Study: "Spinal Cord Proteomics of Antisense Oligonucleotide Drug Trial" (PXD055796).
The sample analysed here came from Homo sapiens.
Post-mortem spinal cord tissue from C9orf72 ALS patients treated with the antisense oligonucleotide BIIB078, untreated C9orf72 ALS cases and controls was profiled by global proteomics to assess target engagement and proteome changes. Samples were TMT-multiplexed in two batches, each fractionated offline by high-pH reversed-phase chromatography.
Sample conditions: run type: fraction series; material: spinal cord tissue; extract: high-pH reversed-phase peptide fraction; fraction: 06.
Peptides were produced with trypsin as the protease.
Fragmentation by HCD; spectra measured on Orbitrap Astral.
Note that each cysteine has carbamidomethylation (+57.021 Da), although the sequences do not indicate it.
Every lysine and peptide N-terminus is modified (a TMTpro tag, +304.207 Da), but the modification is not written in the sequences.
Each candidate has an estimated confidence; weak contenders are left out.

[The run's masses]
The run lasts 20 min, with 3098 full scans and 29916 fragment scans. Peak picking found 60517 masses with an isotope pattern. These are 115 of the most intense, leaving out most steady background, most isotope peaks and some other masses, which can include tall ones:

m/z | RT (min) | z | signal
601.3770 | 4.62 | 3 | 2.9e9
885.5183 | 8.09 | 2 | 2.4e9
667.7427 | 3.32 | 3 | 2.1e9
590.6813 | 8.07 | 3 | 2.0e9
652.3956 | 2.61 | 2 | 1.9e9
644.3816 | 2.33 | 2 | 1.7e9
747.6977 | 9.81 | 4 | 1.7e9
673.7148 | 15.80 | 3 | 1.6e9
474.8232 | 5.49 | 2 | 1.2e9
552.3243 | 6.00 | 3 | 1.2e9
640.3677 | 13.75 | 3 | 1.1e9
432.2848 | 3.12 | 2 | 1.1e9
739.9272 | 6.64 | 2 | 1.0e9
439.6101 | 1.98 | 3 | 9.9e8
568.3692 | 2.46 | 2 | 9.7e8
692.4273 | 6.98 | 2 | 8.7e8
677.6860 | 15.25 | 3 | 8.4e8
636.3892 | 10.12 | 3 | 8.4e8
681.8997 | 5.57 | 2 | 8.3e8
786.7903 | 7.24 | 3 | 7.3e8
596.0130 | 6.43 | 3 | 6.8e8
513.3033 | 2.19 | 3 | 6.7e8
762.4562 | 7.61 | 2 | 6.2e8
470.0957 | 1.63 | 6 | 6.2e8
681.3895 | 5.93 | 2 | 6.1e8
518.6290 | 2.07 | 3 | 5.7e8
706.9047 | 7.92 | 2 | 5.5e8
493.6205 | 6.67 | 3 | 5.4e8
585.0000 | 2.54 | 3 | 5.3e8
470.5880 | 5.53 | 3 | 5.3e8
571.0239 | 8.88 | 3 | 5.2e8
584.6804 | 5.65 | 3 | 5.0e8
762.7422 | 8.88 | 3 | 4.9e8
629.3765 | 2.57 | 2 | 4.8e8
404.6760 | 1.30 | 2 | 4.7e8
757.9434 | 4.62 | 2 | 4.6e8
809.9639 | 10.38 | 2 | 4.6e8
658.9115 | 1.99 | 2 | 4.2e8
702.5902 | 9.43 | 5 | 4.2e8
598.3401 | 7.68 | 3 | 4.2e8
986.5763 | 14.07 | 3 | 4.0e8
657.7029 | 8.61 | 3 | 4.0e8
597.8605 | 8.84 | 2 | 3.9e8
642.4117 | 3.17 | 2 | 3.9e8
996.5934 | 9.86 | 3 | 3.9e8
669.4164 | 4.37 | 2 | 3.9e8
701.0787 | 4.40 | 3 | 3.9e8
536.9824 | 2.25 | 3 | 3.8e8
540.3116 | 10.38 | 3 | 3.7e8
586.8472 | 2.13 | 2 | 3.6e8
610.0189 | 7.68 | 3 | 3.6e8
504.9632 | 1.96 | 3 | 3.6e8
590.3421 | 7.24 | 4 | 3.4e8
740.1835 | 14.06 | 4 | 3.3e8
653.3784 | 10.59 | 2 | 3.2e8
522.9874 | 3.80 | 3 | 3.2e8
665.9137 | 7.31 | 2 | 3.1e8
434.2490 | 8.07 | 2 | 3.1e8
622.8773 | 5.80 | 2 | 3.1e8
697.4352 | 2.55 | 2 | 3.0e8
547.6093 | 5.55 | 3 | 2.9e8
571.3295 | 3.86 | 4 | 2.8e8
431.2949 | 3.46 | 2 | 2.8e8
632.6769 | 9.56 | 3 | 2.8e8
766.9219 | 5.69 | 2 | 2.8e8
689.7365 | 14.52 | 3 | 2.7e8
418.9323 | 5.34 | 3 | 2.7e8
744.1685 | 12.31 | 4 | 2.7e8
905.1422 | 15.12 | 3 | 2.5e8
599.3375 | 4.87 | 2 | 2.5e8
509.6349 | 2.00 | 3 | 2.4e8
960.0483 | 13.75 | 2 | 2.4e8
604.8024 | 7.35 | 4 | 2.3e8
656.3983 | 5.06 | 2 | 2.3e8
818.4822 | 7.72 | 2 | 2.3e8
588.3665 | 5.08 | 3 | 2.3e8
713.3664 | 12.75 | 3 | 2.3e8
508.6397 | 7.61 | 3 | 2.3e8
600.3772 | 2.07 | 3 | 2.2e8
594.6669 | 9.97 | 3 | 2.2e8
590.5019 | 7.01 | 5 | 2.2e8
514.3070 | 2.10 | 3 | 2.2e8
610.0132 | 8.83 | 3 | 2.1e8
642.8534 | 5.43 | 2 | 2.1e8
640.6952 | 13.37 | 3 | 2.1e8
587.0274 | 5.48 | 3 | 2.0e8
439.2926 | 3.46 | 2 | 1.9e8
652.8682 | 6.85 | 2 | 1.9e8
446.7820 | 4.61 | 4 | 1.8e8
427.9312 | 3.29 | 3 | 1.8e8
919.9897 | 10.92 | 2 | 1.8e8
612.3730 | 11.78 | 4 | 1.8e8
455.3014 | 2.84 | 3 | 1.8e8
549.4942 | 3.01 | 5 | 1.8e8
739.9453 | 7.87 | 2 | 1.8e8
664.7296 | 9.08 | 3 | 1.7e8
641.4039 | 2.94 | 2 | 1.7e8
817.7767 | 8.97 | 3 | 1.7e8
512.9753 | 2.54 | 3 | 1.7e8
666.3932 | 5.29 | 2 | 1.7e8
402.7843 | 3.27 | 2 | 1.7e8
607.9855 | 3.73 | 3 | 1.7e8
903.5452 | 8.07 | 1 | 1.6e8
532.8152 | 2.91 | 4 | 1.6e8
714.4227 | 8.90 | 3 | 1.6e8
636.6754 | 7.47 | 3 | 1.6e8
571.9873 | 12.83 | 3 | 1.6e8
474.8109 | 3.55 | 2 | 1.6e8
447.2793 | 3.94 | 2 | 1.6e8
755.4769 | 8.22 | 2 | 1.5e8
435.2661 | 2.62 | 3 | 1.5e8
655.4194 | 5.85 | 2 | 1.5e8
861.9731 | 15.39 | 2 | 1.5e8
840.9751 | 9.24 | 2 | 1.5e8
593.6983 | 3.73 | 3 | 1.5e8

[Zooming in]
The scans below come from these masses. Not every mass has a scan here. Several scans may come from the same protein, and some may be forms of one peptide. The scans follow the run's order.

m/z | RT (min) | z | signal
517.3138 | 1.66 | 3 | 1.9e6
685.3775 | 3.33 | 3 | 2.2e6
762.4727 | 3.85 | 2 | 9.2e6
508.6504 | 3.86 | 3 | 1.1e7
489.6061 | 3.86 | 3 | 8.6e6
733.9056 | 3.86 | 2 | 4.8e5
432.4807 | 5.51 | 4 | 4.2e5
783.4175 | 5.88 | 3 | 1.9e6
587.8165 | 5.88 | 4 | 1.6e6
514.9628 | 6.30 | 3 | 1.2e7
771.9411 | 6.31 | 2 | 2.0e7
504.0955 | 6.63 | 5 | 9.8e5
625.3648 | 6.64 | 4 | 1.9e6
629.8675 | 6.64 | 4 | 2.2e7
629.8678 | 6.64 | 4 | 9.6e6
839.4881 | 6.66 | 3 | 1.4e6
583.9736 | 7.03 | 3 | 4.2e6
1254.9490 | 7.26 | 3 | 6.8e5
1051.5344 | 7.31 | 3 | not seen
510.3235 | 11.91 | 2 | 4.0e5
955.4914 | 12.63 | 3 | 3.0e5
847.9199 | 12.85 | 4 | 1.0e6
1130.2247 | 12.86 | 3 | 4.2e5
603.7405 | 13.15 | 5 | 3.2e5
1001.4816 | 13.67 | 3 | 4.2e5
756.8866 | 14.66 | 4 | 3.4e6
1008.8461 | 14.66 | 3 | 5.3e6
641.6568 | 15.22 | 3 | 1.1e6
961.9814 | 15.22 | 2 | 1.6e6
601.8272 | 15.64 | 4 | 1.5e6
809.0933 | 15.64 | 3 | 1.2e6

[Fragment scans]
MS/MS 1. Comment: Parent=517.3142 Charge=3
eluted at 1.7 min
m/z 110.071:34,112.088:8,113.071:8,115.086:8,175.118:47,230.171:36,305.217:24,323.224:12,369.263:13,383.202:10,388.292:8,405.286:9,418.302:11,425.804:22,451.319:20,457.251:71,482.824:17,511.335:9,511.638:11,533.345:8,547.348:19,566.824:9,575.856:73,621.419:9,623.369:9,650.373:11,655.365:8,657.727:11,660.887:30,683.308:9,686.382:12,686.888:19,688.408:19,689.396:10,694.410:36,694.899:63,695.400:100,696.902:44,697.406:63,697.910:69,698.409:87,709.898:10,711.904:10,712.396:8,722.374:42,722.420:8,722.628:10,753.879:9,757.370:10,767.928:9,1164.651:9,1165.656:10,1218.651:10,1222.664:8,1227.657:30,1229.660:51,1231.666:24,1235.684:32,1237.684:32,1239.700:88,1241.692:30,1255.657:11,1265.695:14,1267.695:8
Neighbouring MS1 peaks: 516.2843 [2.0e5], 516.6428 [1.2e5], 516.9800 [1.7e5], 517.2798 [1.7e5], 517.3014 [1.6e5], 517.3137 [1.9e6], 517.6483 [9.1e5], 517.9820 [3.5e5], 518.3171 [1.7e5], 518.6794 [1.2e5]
Putative peptide: LKNEGPQR
Est. probability: 0.95
Annotated peaks: y1 at 175.118, y4 at 457.251, y7^2 at 566.824, b1 at 418.302, b2^2 at 425.804, b3^2 at 482.824, b4^2 at 547.348, b5^2 at 575.856, b7^2 at 688.408, y3-NH3 at 383.202, y6-NH3 at 683.308, precursor-NH3^3 at 511.638, immonium R-NH3 at 112.088

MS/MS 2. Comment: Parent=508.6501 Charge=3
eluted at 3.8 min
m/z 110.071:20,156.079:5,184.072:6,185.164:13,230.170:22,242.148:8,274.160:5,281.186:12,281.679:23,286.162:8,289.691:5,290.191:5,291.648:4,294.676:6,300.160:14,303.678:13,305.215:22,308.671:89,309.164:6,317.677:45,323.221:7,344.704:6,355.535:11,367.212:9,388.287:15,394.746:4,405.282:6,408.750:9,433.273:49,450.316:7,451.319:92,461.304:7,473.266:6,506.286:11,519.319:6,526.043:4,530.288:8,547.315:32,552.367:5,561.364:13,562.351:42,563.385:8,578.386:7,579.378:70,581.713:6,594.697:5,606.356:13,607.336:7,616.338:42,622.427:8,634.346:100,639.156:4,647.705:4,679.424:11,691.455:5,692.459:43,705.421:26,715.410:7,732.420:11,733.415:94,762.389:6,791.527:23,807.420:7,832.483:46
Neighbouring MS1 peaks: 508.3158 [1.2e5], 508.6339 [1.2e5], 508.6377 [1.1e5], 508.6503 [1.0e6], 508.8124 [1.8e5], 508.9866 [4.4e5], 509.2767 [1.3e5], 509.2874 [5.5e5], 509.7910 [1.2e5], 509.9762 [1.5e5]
Putative peptide: QNSVVLQK
Est. probability: 0.99
Annotated peaks: y1 at 451.319, y2 at 579.378, y2^2 at 290.191, y3 at 692.459, y4 at 791.527, b1 at 433.273, b2 at 547.315, b3 at 634.346, b4 at 733.415, b5 at 832.483, y2-H2O at 561.364, y2-NH3 at 562.351, y2-NH3^2 at 281.679, b2-NH3 at 530.288, b3-H2O at 616.338, b4-H2O at 715.410, a1 at 405.282, a2 at 519.319, a3 at 606.356, a4 at 705.421, int. LQ at 242.148, whole tag at 305.215

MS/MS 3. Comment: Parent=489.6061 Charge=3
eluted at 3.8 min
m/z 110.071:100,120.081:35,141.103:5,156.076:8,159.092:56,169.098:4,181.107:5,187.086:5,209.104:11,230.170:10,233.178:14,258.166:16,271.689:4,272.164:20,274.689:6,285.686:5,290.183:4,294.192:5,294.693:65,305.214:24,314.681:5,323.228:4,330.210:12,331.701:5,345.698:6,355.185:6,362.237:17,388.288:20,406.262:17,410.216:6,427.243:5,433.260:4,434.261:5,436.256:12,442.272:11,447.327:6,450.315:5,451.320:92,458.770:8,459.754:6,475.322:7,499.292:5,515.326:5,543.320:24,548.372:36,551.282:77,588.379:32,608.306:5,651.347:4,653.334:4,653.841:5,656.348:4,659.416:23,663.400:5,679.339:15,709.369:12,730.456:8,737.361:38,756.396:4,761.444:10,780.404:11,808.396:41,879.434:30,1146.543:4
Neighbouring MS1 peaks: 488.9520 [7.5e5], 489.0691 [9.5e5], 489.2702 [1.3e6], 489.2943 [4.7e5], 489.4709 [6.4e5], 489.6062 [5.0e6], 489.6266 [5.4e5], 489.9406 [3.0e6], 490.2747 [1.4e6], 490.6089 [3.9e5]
Putative peptide: MDWAAHK
Est. probability: 0.99
Annotated peaks: y1 at 451.320, y2 at 588.379, y2^2 at 294.693, y3 at 659.416, y3^2 at 330.210, y4 at 730.456, y5^2 at 458.770, b1 at 436.256, b2 at 551.282, b3 at 737.361, b4 at 808.396, b5 at 879.434, a3 at 709.369, a4 at 780.404, int. AH-CO at 181.107, int. AH at 209.104, immonium H at 110.071, immonium W at 159.092, whole tag at 305.214

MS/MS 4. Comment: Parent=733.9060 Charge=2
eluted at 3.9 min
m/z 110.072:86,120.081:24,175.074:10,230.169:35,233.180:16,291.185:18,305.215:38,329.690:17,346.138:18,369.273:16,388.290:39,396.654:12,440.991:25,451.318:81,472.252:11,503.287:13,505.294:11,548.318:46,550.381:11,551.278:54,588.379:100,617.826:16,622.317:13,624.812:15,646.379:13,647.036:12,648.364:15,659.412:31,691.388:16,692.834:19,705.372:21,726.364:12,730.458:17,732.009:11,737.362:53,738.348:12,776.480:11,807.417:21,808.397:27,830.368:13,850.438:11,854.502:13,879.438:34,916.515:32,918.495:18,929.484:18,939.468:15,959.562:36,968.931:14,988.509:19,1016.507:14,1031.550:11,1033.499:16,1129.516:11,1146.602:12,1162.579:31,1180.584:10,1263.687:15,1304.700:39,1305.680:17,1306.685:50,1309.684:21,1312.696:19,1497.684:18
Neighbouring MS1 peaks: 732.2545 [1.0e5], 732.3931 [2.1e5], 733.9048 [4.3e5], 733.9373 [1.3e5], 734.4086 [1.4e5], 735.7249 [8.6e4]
Same neutral mass as scan 3, at another charge and at about the same time. Shared peaks include scan 3's b2, b3, b4, b5, y1, y2, y3 and y4.
Putative peptide: MDWAAHK
Est. probability: 0.99
Annotated peaks: y1 at 451.318, y2 at 588.379, y3 at 659.412, y4 at 730.458, y5 at 916.515, y6 at 1031.550, b2 at 551.278, b3 at 737.362, b4 at 808.397, b5 at 879.438, b6 at 1016.507, immonium H at 110.072, whole tag at 305.215

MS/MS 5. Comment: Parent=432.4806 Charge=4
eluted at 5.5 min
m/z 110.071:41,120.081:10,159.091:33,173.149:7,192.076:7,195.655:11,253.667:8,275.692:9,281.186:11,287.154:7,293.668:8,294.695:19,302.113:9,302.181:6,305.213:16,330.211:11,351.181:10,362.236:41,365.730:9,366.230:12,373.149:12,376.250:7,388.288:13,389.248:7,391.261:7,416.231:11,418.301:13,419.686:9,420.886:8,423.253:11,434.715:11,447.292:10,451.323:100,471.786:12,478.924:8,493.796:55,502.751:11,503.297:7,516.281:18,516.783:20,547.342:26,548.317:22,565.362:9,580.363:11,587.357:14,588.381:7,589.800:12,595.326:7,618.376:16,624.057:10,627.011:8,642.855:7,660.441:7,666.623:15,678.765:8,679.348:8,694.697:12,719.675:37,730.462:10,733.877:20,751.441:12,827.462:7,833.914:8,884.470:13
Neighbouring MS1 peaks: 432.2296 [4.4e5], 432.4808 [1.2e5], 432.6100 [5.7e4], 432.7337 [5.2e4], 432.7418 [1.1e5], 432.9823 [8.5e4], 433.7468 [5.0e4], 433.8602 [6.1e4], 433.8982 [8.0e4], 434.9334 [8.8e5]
Putative peptide: GWM[Oxidation]DWAAHK picked at isotope +1
Est. probability: 0.95
Annotated peaks: y1 at 451.323, y2 at 588.381, y2^2 at 294.695, y3^2 at 330.211, y4 at 730.462, y4^2 at 365.730, y6^2 at 516.281, y7^2 at 589.800, b1 at 362.236, b2 at 548.317, precursor-CH4SO^4 at 416.231, int. DWA at 373.149, immonium H at 110.071, immonium W at 159.091, whole tag at 305.213, y4^2 iso1 at 366.230, y6^2 iso1 at 516.783

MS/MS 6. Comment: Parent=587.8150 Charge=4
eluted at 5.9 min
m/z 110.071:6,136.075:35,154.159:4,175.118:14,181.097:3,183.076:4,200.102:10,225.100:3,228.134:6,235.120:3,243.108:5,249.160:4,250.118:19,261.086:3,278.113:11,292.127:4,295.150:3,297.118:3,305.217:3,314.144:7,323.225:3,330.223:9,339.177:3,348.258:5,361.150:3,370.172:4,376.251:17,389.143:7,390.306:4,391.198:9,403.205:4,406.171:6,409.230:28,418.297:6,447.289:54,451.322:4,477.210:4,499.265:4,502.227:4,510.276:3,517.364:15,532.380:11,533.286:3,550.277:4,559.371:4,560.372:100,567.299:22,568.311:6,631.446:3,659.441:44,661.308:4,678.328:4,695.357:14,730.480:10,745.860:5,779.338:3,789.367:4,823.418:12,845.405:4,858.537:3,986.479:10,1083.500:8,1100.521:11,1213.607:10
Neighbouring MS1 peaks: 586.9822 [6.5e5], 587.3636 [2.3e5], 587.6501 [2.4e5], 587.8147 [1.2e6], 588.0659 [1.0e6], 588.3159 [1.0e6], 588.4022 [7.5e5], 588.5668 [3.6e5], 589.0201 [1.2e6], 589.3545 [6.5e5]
Putative peptide: AALVAQNYINYQQGTPHR
Est. probability: 0.99
Annotated peaks: y1 at 175.118, y3 at 409.230, y4 at 510.276, y5 at 567.299, y6 at 695.357, y7 at 823.418, y8 at 986.479, y9 at 1100.521, y10 at 1213.607, y12^2 at 745.860, y14^2 at 845.405, b1 at 376.251, b2 at 447.289, b3 at 560.372, b4 at 659.441, b5 at 730.480, b6 at 858.537, y2-NH3 at 295.150, y5-NH3 at 550.277, y6-NH3 at 678.328, y6-H2O^2 at 339.177, y7-H2O^2 at 403.205, y9-NH3 at 1083.500, a1 at 348.258, a3 at 532.380, a4 at 631.446, int. AQ at 200.102, int. IN at 228.134, int. PH at 235.120, int. QN at 243.108, int. NY-CO at 250.118, int. NY at 278.113, int. YQ at 292.127, int. AQN at 314.144, int. NYI at 391.198, int. QNY at 406.171, int. AQNY at 477.210, immonium H at 110.071, immonium Y at 136.075

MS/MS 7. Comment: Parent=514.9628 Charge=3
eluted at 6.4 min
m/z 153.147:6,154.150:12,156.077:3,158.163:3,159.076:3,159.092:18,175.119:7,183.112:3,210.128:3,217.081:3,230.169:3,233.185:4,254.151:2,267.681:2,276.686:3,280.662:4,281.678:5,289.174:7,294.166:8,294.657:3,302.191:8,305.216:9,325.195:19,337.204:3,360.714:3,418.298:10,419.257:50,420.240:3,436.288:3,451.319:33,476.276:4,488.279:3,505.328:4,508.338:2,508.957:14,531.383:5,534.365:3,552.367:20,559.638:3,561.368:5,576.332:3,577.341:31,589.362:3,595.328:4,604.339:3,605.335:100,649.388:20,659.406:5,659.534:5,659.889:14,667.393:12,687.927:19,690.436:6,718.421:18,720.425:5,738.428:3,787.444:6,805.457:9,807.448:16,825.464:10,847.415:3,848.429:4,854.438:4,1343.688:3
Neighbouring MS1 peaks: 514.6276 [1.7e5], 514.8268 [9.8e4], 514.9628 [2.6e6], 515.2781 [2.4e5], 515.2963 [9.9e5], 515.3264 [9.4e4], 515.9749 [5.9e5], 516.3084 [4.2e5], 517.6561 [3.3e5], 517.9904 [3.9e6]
Putative peptide: NWLSADTK
Est. probability: 0.99
Annotated peaks: y1 at 451.319, y2 at 552.367, y2^2 at 276.686, y3 at 667.393, y4 at 738.428, y5 at 825.464, b1 at 419.257, b2 at 605.335, b3 at 718.421, b4 at 805.457, y2-H2O^2 at 267.681, y3-H2O at 649.388, y3-H2O^2 at 325.195, y4-H2O at 720.425, y4-H2O^2 at 360.714, y5-H2O at 807.448, b4-H2O at 787.444, a2 at 577.341, precursor-H2O^3 at 508.957, int. SA at 159.076, int. DT at 217.081, immonium W at 159.092, whole tag at 305.216

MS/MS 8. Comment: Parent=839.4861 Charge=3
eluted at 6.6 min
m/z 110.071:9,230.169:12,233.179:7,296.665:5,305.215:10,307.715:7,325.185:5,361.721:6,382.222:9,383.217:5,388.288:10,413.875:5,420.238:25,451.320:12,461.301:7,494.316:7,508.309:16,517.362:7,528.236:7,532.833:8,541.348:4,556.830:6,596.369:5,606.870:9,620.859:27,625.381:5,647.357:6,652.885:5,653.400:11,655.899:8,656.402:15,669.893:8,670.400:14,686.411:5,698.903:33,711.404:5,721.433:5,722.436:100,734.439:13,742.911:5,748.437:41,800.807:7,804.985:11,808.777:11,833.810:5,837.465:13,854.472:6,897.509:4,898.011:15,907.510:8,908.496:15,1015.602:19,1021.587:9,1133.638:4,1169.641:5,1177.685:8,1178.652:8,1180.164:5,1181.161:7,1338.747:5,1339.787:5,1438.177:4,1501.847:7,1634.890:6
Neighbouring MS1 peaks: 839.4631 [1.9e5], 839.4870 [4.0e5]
Putative peptide: DYKPQVGVIADPSSK
Est. probability: 0.99
Annotated peaks: y1 at 451.320, y3 at 625.381, y4 at 722.436, y4^2 at 361.721, y5 at 837.465, y6 at 908.496, y7 at 1021.587, y9 at 1177.685, y12 at 1501.847, b1 at 420.238, b3 at 1015.602, b3^2 at 508.309, b4^2 at 556.830, b5^2 at 620.859, b6 at 1339.787, b6^2 at 670.400, b7^2 at 698.903, b8^2 at 748.437, b9^2 at 804.985, b11^2 at 898.011, y12-NH3^2 at 742.911, precursor-NH3^3 at 833.810, int. PQV at 325.185, int. YK at 596.369, whole tag at 305.215

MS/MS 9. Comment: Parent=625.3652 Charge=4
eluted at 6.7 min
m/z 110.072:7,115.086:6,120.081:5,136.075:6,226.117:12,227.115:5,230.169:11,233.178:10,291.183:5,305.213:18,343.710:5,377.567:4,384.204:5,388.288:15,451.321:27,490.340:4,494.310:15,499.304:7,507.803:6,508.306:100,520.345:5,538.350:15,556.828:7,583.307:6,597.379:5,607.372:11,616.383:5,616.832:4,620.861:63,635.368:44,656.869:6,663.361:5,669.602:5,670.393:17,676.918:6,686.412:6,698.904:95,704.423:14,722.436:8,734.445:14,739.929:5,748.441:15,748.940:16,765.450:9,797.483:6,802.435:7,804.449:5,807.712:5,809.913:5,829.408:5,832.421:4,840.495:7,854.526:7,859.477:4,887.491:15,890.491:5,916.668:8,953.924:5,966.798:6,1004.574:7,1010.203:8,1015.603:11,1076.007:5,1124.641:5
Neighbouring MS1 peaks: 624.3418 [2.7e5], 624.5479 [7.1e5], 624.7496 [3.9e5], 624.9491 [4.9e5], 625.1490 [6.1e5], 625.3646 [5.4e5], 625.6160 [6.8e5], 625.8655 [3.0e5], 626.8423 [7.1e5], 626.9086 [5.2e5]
Compared with scan 8, this peptide measures about 18.00 Da lighter. Recurring here: scan 8's b3, b3^2, b4^2, b5^2, b6^2, b7^2, b8^2 and y1. Shifted by that mass: that scan's y3 to 607.372, y4 to 704.423, y6 to 890.491.
Putative peptide: DYKPQVGVIADPS[Dehydrated]SK
Est. probability: 0.80
Other possibilities: DYKPQVGVIADPSS[Dehydrated]K, 0.05; none of these, 0.15
Positional isomers that this scan does not fully resolve.
Annotated peaks (first sequence): y1 at 451.321, y2 at 538.350, y3 at 607.372, y4 at 704.423, y6 at 890.491, b2 at 583.307, b3 at 1015.603, b3^2 at 508.306, b4^2 at 556.828, b5^2 at 620.861, b6^2 at 670.393, b7^2 at 698.904, b8^2 at 748.441, b10^2 at 840.495, y2-H2O at 520.345, y4-H2O at 686.412, y4-H2O^2 at 343.710, b3-H2O^2 at 499.304, b8-NH3^2 at 739.929, int. PQ at 226.117, immonium Y at 136.075, whole tag at 305.213, b8^2 iso1 at 748.940

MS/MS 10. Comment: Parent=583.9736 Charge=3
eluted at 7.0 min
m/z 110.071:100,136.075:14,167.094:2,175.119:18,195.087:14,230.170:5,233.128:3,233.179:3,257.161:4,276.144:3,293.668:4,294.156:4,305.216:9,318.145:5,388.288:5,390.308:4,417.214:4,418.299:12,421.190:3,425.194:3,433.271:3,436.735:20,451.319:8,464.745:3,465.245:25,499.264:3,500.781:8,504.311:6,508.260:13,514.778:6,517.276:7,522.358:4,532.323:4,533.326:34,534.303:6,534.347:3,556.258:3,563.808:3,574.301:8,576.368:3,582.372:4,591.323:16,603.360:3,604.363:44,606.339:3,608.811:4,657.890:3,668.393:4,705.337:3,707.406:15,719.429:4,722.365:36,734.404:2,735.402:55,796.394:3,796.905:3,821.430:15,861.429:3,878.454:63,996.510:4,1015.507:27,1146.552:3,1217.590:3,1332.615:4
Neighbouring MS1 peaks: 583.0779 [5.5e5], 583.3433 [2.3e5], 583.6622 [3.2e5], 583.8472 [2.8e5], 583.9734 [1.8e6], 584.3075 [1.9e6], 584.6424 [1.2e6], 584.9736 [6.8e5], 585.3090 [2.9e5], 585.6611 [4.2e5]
Putative peptide: IDAMHGVMGPYVR
Est. probability: 0.99
Annotated peaks: y1 at 175.119, y4 at 534.303, y5 at 591.323, y6 at 722.365, y7 at 821.430, y8 at 878.454, y9 at 1015.507, y9^2 at 508.260, y10 at 1146.552, y11 at 1217.590, y12 at 1332.615, b1 at 418.299, b2 at 533.326, b3 at 604.363, b4 at 735.402, b5^2 at 436.735, b6^2 at 465.245, b7^2 at 514.778, b9^2 at 608.811, y2-NH3 at 257.161, y4-NH3 at 517.276, y5-NH3 at 574.301, y6-NH3 at 705.337, y8-NH3 at 861.429, a1 at 390.308, a3 at 576.368, a4 at 707.406, int. HG-CO at 167.094, int. HG at 195.087, int. HGV at 294.156, int. GPY at 318.145, int. GPYV at 417.214, int. MHGV at 425.194, immonium H at 110.071, immonium Y at 136.075, whole tag at 305.216

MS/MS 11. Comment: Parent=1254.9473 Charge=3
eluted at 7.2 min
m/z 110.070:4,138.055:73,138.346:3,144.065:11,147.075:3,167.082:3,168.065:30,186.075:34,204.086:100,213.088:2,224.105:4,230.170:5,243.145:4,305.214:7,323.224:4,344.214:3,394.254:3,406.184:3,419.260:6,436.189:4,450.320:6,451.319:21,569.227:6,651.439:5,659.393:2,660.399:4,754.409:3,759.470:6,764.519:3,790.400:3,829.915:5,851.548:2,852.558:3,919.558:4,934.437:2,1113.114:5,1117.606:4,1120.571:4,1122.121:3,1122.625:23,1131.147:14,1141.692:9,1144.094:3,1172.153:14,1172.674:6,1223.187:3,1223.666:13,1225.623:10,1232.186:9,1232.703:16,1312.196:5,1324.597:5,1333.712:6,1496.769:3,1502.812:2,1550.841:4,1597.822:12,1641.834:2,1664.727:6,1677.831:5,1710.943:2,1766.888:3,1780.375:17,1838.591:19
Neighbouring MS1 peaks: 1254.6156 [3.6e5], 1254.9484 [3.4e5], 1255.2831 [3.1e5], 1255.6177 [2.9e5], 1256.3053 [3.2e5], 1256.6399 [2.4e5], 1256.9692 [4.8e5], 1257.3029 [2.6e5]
Putative peptide: NLQVYN[Glycan:HexNAc5Hex3]ATSNSLTVK picked at isotope +1
Est. probability: 0.90
Annotated peaks: y1 at 451.319, y3 at 651.439, y4 at 764.519, y5 at 851.548, b1 at 419.260, b3 at 660.399, b4 at 759.470, b11 at 1496.769, y13-H2O at 1710.943, HexNAc fragment at 138.055, HexNAc fragment at 144.065, HexNAc-2H2O at 168.065, HexNAc-H2O at 186.075, HexNAc at 204.086, Y1^2 at 1232.186, Y2^2 at 1333.712, whole tag at 305.214, y5 iso1 at 852.558

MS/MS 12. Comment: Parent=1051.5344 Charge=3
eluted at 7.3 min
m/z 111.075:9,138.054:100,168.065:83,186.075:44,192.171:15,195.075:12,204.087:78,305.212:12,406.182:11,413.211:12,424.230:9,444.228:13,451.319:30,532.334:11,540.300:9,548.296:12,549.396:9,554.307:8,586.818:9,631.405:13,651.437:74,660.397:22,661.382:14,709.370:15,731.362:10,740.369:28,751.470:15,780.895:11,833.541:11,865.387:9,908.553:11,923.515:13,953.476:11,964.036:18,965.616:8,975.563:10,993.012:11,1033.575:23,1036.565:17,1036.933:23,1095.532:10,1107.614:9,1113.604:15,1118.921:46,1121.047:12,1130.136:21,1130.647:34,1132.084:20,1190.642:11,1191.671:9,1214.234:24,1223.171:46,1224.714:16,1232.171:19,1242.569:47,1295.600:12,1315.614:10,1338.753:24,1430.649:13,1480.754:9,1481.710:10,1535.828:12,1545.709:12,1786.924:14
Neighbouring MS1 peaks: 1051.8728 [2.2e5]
Putative peptide: NLQVYN[Glycan:HexNAc2Hex3]ATSNSLTVK
Est. probability: 0.90
Annotated peaks: y1 at 451.319, y3 at 651.437, y9 at 1224.714, y10 at 1338.753, b2 at 532.334, b3 at 660.397, b6 at 1036.565, b7 at 1107.614, y5-H2O at 833.541, b8-H2O at 1190.642, HexNAc fragment at 138.054, HexNAc-2H2O at 168.065, HexNAc-H2O at 186.075, HexNAc at 204.087, Y0^2 at 1130.647, Y1^2 at 1232.171, whole tag at 305.212

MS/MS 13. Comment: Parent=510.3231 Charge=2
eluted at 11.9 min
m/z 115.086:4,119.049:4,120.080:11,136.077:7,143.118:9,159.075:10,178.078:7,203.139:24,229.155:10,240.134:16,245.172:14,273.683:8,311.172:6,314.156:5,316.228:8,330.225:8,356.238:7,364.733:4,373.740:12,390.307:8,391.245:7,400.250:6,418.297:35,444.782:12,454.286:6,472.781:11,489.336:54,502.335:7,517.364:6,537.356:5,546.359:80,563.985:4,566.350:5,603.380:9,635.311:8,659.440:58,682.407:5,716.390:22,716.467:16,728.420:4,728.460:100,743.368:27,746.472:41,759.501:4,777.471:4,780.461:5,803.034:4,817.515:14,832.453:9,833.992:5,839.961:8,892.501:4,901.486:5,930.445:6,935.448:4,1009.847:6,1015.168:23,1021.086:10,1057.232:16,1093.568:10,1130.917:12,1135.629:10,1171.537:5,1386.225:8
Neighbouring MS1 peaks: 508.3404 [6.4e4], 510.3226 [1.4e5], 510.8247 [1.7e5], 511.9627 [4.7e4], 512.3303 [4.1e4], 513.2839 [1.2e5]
Putative peptide: LAGLSAAL
Est. probability: 0.99
Annotated peaks: y2 at 203.139, b1 at 418.297, b2 at 489.336, b3 at 546.359, b4 at 659.440, b5 at 746.472, b6 at 817.515, b5-H2O at 728.460, a1 at 390.307, int. SA at 159.075

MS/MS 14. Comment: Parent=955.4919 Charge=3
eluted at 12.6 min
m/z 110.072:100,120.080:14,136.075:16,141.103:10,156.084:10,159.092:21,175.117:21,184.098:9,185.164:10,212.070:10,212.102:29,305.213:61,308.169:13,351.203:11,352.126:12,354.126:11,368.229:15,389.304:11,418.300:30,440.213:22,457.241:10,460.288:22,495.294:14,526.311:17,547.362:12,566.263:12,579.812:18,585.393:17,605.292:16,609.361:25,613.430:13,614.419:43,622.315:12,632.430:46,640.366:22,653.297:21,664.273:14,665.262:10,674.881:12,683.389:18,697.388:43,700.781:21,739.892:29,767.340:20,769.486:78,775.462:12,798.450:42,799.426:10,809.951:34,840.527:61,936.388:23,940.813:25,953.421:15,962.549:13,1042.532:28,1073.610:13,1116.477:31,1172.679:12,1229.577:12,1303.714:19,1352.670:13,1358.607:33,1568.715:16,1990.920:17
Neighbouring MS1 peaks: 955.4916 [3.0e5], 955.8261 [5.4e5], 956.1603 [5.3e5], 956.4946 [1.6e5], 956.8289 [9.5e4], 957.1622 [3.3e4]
Putative peptide: IITHAPNLDNIELYWNSYNNR
Est. probability: 0.99
Annotated peaks: y1 at 175.117, y4 at 566.263, y5 at 653.297, y6 at 767.340, y7 at 953.421, y8 at 1116.477, y9 at 1229.577, y10 at 1358.607, b1 at 418.300, b3 at 632.430, b4 at 769.486, b5 at 840.527, b7^2 at 526.311, b9^2 at 640.366, b10^2 at 697.388, y7-NH3 at 936.388, y12-NH3 at 1568.715, b3-H2O at 614.419, b6-H2O^2 at 460.288, b12-NH3^2 at 809.951, int. PN at 212.102, int. PNLD at 440.213, immonium H at 110.072, immonium Y at 136.075, immonium W at 159.092, whole tag at 305.213

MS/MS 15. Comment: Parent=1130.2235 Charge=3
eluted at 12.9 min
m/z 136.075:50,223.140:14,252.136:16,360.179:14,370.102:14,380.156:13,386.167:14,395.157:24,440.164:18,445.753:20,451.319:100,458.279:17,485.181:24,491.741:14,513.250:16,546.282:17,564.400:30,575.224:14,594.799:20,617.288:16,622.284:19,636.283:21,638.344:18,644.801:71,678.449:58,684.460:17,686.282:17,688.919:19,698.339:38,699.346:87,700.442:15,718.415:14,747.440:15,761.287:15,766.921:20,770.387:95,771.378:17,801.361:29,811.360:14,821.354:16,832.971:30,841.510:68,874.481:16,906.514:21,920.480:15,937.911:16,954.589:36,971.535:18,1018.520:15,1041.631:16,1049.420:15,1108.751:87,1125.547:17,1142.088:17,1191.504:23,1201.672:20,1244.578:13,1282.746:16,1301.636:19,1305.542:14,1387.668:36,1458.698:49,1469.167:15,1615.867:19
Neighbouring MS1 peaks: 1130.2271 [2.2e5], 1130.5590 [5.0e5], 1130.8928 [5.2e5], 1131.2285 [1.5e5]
Putative peptide: CAYAPSGNYVACGGLDNICSIYNLK
Est. probability: 0.99
Annotated peaks: y1 at 451.319, y2 at 564.400, y3 at 678.449, y4 at 841.510, y5 at 954.589, y6 at 1041.631, y7 at 1201.672, b3 at 699.346, b4 at 770.387, b8 at 1125.547, b10 at 1387.668, b11 at 1458.698, y21-NH3^2 at 1301.636, immonium Y at 136.075

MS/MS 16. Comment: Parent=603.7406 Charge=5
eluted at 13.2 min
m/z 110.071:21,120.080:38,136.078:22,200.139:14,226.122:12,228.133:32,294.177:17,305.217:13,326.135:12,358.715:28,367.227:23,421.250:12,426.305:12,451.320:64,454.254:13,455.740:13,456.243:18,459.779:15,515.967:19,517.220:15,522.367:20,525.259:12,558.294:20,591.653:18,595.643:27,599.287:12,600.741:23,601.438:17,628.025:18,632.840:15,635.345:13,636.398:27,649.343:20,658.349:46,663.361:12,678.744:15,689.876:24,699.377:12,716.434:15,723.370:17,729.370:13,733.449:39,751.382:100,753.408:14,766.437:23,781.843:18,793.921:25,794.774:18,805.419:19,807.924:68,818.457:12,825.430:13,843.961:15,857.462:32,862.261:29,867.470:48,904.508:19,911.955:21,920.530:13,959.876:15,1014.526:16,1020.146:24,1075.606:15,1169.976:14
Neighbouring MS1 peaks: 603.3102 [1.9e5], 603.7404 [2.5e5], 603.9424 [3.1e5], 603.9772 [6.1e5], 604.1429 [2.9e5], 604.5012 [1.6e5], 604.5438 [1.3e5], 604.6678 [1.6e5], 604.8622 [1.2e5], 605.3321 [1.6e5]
Putative peptide: YALNHPDTVEGLVLINIDPNAK
Est. probability: 0.99
Annotated peaks: y1 at 451.320, y3 at 636.398, y4 at 733.449, y4^2 at 367.227, y7 at 1075.606, b4 at 766.437, b7^2 at 558.294, b9^2 at 658.349, b11^2 at 751.382, b12^2 at 807.924, b13^2 at 857.462, y4-NH3 at 716.434, y4-NH3^2 at 358.715, b9-H2O^2 at 649.343, int. LN-CO at 200.139, int. LN at 228.133, int. INID at 456.243, immonium H at 110.071, immonium Y at 136.078

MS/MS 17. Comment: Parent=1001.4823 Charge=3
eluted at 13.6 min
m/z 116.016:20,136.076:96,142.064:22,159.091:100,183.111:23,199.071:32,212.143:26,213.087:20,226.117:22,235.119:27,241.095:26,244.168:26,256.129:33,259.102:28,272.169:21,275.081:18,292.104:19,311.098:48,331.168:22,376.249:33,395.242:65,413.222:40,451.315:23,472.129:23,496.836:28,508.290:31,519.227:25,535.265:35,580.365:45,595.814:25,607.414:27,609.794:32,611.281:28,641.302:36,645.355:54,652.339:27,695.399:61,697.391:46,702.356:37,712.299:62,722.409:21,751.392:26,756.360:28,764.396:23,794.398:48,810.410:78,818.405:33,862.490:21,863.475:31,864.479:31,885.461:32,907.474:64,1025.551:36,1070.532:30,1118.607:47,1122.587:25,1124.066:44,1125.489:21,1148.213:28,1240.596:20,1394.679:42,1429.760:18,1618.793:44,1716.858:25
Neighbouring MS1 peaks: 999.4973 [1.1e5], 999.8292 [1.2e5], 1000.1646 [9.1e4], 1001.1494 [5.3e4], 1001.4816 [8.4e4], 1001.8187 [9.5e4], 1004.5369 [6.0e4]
Putative peptide: WCVLSGNCISYWTYPDDEK picked at isotope +1
Est. probability: 0.90
Annotated peaks: y1 at 451.315, y2 at 580.365, y3 at 695.399, y4 at 810.410, y5 at 907.474, y6 at 1070.532, b4 at 863.475, b9 at 1394.679, a3 at 722.409, int. SGN-H2O at 241.095, int. SGN at 259.102, immonium Y at 136.076, immonium W at 159.091, b4 iso1 at 864.479

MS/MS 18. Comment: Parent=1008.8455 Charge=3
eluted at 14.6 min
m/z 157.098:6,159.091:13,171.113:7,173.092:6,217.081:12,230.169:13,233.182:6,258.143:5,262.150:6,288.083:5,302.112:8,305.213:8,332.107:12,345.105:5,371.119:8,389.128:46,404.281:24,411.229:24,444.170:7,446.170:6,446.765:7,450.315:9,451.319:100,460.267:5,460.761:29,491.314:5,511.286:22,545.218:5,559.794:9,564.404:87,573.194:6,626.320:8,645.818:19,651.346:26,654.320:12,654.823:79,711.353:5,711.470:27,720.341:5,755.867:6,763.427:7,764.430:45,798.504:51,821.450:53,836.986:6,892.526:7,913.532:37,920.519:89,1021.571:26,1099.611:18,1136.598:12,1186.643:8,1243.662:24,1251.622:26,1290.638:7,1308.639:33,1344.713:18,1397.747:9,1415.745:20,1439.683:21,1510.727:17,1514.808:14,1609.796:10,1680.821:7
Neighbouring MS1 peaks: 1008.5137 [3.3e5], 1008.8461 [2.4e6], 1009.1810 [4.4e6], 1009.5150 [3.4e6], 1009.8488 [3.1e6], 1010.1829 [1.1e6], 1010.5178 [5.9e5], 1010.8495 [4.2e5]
Putative peptide: VSCLGVTDDGMAVATGSWDSFLK
Est. probability: 0.99
Annotated peaks: y1 at 451.319, y2 at 564.404, y3 at 711.470, y4 at 798.504, y5 at 913.532, y6 at 1099.611, y7 at 1186.643, y8 at 1243.662, y9 at 1344.713, y10 at 1415.745, y11 at 1514.808, b1 at 404.281, b2 at 491.314, b3 at 651.346, b4 at 764.430, b5 at 821.450, b6 at 920.519, b7 at 1021.571, b8 at 1136.598, b9 at 1251.622, b10 at 1308.639, b11 at 1439.683, b12 at 1510.727, b13 at 1609.796, b14 at 1680.821, y10-H2O at 1397.747, b10-H2O at 1290.638, a6 at 892.526, int. GV at 157.098, int. LG at 171.113, int. AT at 173.092, int. TD at 217.081, int. GVT at 258.143, int. DDG at 288.083, int. WD at 302.112, int. TDD at 332.107, int. TDDG at 389.128, int. GSWD at 446.170, immonium W at 159.091, whole tag at 305.213

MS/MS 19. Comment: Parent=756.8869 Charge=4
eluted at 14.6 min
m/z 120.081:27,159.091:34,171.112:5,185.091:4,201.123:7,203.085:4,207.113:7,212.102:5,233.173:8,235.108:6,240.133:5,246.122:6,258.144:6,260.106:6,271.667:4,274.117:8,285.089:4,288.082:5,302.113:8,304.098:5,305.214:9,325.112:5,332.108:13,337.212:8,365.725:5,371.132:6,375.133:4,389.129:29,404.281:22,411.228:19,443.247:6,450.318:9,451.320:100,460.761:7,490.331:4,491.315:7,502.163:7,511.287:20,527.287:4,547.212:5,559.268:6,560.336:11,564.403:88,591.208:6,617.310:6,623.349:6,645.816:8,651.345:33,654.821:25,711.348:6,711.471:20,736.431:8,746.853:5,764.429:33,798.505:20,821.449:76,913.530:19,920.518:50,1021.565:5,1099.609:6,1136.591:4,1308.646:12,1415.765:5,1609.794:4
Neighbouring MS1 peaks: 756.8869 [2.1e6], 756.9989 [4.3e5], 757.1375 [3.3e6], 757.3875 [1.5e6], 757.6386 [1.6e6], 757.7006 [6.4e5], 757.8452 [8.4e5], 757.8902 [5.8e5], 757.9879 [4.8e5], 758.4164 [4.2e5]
The same neutral mass as scan 18, in a different charge state and at about the same time. The peaks in common include scan 18's b10, b13, y1, y2, y3, y4, y5 and y6.
Putative peptide: VSCLGVTDDGMAVATGSWDSFLK
Est. probability: 0.99
Annotated peaks: y1 at 451.320, y2 at 564.403, y3 at 711.471, y4 at 798.505, y5 at 913.530, y6 at 1099.609, b1 at 404.281, b2 at 491.315, b3 at 651.345, b4 at 764.429, b5 at 821.449, b6 at 920.518, b7 at 1021.565, b8 at 1136.591, b10 at 1308.646, b13 at 1609.794, a3 at 623.349, a4 at 736.431, int. LG at 171.112, int. VT at 201.123, int. MA at 203.085, int. SF-CO at 207.113, int. SF at 235.108, int. GVT-H2O at 240.133, int. SW-CO at 246.122, int. GVT at 258.144, int. GMA at 260.106, int. SW at 274.117, int. DDG at 288.082, int. WD at 302.113, int. DGM at 304.098, int. TDD at 332.108, int. DGMA at 375.133, int. TDDG at 389.129, immonium F at 120.081, immonium W at 159.091, whole tag at 305.214

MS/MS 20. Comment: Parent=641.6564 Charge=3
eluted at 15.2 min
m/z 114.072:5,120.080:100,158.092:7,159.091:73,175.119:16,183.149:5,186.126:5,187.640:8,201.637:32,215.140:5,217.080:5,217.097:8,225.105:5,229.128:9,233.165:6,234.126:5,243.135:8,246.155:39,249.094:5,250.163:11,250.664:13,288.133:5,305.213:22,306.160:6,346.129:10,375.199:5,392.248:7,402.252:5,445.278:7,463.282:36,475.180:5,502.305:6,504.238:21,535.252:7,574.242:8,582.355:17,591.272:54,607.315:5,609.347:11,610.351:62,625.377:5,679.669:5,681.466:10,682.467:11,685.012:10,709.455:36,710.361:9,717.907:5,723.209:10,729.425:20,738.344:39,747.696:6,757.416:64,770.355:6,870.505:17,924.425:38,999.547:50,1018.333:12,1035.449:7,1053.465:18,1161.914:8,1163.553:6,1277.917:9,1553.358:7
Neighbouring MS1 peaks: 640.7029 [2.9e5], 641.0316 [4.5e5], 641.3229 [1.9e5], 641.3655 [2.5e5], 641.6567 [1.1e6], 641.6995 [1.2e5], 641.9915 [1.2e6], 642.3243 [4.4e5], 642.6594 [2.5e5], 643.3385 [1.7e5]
Putative peptide: SAFFLEWFSEEAR
Est. probability: 0.99
Annotated peaks: y1 at 175.119, y2 at 246.155, y3 at 375.199, y4 at 504.238, y5 at 591.272, y6 at 738.344, y7 at 924.425, y8 at 1053.465, b1 at 392.248, b2 at 463.282, b3 at 610.351, b4 at 757.416, b5 at 870.505, b6 at 999.547, y1-NH3 at 158.092, y2-NH3 at 229.128, y5-NH3 at 574.242, y8-H2O at 1035.449, b2-H2O at 445.278, a3 at 582.355, a4 at 729.425, int. LE-CO at 215.140, int. SE at 217.080, int. LE at 243.135, immonium F at 120.080, immonium W at 159.091, whole tag at 305.213

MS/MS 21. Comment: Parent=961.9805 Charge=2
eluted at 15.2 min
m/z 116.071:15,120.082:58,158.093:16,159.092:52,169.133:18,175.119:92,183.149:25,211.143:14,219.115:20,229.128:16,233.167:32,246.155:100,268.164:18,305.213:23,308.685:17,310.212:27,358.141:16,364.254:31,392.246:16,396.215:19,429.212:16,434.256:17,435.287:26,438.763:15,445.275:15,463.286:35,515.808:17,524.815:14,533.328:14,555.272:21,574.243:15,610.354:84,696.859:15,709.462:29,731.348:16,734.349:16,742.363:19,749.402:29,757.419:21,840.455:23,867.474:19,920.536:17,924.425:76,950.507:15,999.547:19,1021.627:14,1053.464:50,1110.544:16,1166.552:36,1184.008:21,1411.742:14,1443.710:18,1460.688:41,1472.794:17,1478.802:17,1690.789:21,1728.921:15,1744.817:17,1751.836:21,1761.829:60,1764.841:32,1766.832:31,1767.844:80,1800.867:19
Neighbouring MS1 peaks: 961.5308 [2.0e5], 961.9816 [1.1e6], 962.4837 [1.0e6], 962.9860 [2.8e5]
The same neutral mass as scan 20, in a different charge state and at about the same time. Recurring here: that scan's b2, b3, b4, b6, y1, y2, y7 and y8.
Putative peptide: SAFFLEWFSEEAR
Est. probability: 0.99
Annotated peaks: y1 at 175.119, y2 at 246.155, y7 at 924.425, y8 at 1053.464, y9 at 1166.552, y11 at 1460.688, b1 at 392.246, b2 at 463.286, b3 at 610.354, b4 at 757.419, b6 at 999.547, y1-NH3 at 158.093, y2-NH3 at 229.128, y5-NH3 at 574.243, b2-H2O at 445.275, a1 at 364.254, a2 at 435.287, int. AF at 219.115, int. LEW at 429.212, immonium F at 120.082, immonium W at 159.092, whole tag at 305.213

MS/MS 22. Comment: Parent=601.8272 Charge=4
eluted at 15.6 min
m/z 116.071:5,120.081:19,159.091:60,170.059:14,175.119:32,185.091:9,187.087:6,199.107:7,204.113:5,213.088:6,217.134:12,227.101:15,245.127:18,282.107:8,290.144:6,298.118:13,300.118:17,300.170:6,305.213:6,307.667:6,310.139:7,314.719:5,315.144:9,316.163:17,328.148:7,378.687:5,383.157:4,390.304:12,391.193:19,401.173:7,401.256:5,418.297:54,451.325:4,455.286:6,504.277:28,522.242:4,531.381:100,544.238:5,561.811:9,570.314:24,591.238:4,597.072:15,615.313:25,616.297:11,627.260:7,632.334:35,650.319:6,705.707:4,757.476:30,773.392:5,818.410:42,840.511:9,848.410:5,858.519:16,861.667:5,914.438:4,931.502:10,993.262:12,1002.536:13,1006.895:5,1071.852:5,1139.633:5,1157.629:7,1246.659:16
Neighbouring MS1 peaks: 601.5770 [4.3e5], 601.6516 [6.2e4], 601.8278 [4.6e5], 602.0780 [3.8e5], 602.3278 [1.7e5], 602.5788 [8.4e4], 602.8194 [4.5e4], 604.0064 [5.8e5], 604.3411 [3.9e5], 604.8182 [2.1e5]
Putative peptide: LLPETPSDPFAIWQITDR picked at isotope +1
Est. probability: 0.99
Annotated peaks: y1 at 175.119, y2 at 290.144, y3 at 391.193, y4 at 504.277, y5 at 632.334, y6 at 818.410, y7 at 931.502, y8 at 1002.536, y10 at 1246.659, y13^2 at 773.392, b1 at 418.297, b2 at 531.381, b4 at 757.476, b5 at 858.519, b8 at 1157.629, y5-NH3 at 615.313, y5-H2O^2 at 307.667, b5-H2O at 840.511, b8-H2O at 1139.633, a1 at 390.304, precursor-H2O^4 at 597.072, int. PS at 185.091, int. TP at 199.107, int. DP at 213.088, int. PF-CO at 217.134, int. PE at 227.101, int. PF at 245.127, int. PSD-H2O at 282.107, int. PSD at 300.118, int. IW at 300.170, int. PET-H2O at 310.139, int. WQ at 315.144, int. PFA at 316.163, int. PET at 328.148, int. PSDPF at 544.238, int. PETPSD at 627.260, immonium F at 120.081, immonium W at 159.091, whole tag at 305.213

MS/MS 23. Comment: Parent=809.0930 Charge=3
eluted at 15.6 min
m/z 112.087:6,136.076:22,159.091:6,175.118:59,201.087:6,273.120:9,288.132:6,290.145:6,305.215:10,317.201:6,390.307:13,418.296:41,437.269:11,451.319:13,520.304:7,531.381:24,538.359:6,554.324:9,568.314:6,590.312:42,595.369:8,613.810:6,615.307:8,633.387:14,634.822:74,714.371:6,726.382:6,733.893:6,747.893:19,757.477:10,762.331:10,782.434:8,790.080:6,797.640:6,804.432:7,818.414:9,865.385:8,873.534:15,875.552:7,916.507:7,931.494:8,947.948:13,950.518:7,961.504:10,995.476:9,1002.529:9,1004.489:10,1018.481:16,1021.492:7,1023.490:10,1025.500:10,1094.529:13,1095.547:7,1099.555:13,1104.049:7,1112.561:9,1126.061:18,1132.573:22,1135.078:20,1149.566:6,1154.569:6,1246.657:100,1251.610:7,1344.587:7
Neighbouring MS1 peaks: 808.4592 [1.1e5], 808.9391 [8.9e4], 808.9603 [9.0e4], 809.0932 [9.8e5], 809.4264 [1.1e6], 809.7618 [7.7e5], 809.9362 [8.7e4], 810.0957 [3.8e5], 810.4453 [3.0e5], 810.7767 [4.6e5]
Putative peptide: LLPETPSDPFAIWQITDR plus a sodium ion in place of a proton (+21.982 Da), site not determined
Est. probability: 0.90
Annotated peaks: y1 at 175.118, y2 at 290.145, y6 at 818.414, y7 at 931.494, y8 at 1002.529, y10 at 1246.657, y16^2 at 947.948, y17^2 at 1004.489, b1 at 418.296, b2 at 531.381, b4 at 757.477, y2-NH3 at 273.120, y5-NH3 at 615.307, y9-NH3 at 1132.573, y17-H2O^2 at 995.476, immonium R-NH3 at 112.087, immonium W at 159.091, whole tag at 305.215

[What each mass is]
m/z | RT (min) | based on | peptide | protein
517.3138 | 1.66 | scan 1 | LKNEGPQR | ANLN
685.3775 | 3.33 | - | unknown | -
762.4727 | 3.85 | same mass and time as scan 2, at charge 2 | QNSVVLQK | COL12A1
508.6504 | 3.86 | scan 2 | QNSVVLQK | COL12A1
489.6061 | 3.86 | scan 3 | MDWAAHK | NDRG2
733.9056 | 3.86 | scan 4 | MDWAAHK | NDRG2
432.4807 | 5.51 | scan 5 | GWM[Oxidation]DWAAHK picked at isotope +1 | NDRG2
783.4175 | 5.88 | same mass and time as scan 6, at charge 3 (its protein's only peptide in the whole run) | AALVAQNYINYQQGTPHR | LXN (rests on one peptide)
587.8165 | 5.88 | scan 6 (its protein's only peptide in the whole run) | AALVAQNYINYQQGTPHR | LXN (rests on one peptide)
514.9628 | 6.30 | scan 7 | NWLSADTK | ANLN
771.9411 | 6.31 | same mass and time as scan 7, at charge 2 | NWLSADTK | ANLN
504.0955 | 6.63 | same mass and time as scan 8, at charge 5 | DYKPQVGVIADPSSK | COL12A1
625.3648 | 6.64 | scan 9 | DYKPQVGVIADPS[Dehydrated]SK (site uncertain) | COL12A1
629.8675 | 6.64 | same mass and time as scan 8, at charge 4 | DYKPQVGVIADPSSK | COL12A1
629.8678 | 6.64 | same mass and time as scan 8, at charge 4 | DYKPQVGVIADPSSK | COL12A1
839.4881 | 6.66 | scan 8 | DYKPQVGVIADPSSK | COL12A1
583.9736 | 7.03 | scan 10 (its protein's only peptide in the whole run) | IDAMHGVMGPYVR | PGM5 (rests on one peptide)
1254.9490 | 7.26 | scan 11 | NLQVYN[Glycan:HexNAc5Hex3]ATSNSLTVK picked at isotope +1 | COL12A1
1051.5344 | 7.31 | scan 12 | NLQVYN[Glycan:HexNAc2Hex3]ATSNSLTVK | COL12A1
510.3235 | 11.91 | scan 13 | LAGLSAAL | ALDH5A1
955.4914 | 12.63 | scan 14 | IITHAPNLDNIELYWNSYNNR | NDRG2
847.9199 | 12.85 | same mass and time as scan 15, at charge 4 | CAYAPSGNYVACGGLDNICSIYNLK | GNB1 (or a close relative)
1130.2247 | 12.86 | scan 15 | CAYAPSGNYVACGGLDNICSIYNLK | GNB1 (or a close relative)
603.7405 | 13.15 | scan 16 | YALNHPDTVEGLVLINIDPNAK | NDRG2
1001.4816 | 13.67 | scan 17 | WCVLSGNCISYWTYPDDEK picked at isotope +1 | ANLN
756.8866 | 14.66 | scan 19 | VSCLGVTDDGMAVATGSWDSFLK | GNB1 (or a close relative)
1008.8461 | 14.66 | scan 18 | VSCLGVTDDGMAVATGSWDSFLK | GNB1 (or a close relative)
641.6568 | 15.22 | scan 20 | SAFFLEWFSEEAR | ALDH5A1
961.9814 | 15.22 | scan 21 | SAFFLEWFSEEAR | ALDH5A1
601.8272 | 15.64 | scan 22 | LLPETPSDPFAIWQITDR picked at isotope +1 | COL12A1
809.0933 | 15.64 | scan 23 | LLPETPSDPFAIWQITDR and a sodium ion in place of a proton (+21.982 Da), position not fixed by the fragments | COL12A1

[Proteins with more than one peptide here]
- Scans 1, 7 and 17: 3 peptides of Anillin (ANLN, Q9NQW6). These scans cover residues 780-787, 1006-1024 and 1085-1092 of its 1124 residues.
- Scans 2, 8, 9, 11, 12, 22 and 23: 4 peptides of Collagen alpha-1(XII) chain (COL12A1, Q99715). These scans cover residues 1758-1772, 1805-1812 and 2585-2617 of its 3063 residues.
- Scans 3, 4, 5, 14 and 16: 4 peptides of Protein NDRG2 (NDRG2, Q9UN36). These scans cover residues 155-185 and 220-240 of its 371 residues.
- Scans 13, 20 and 21: 2 peptides of Succinate-semialdehyde dehydrogenase, mitochondrial (ALDH5A1, P51649). These scans cover residues 51-58 and 160-172 of its 535 residues.
- Scans 15, 18 and 19: 2 peptides of Guanine nucleotide-binding protein G(I)/G(S)/G(T) subunit beta-1 (GNB1, P62873). These scans cover residues 103-127 and 315-337 of its 340 residues. Each could also come from a close relative.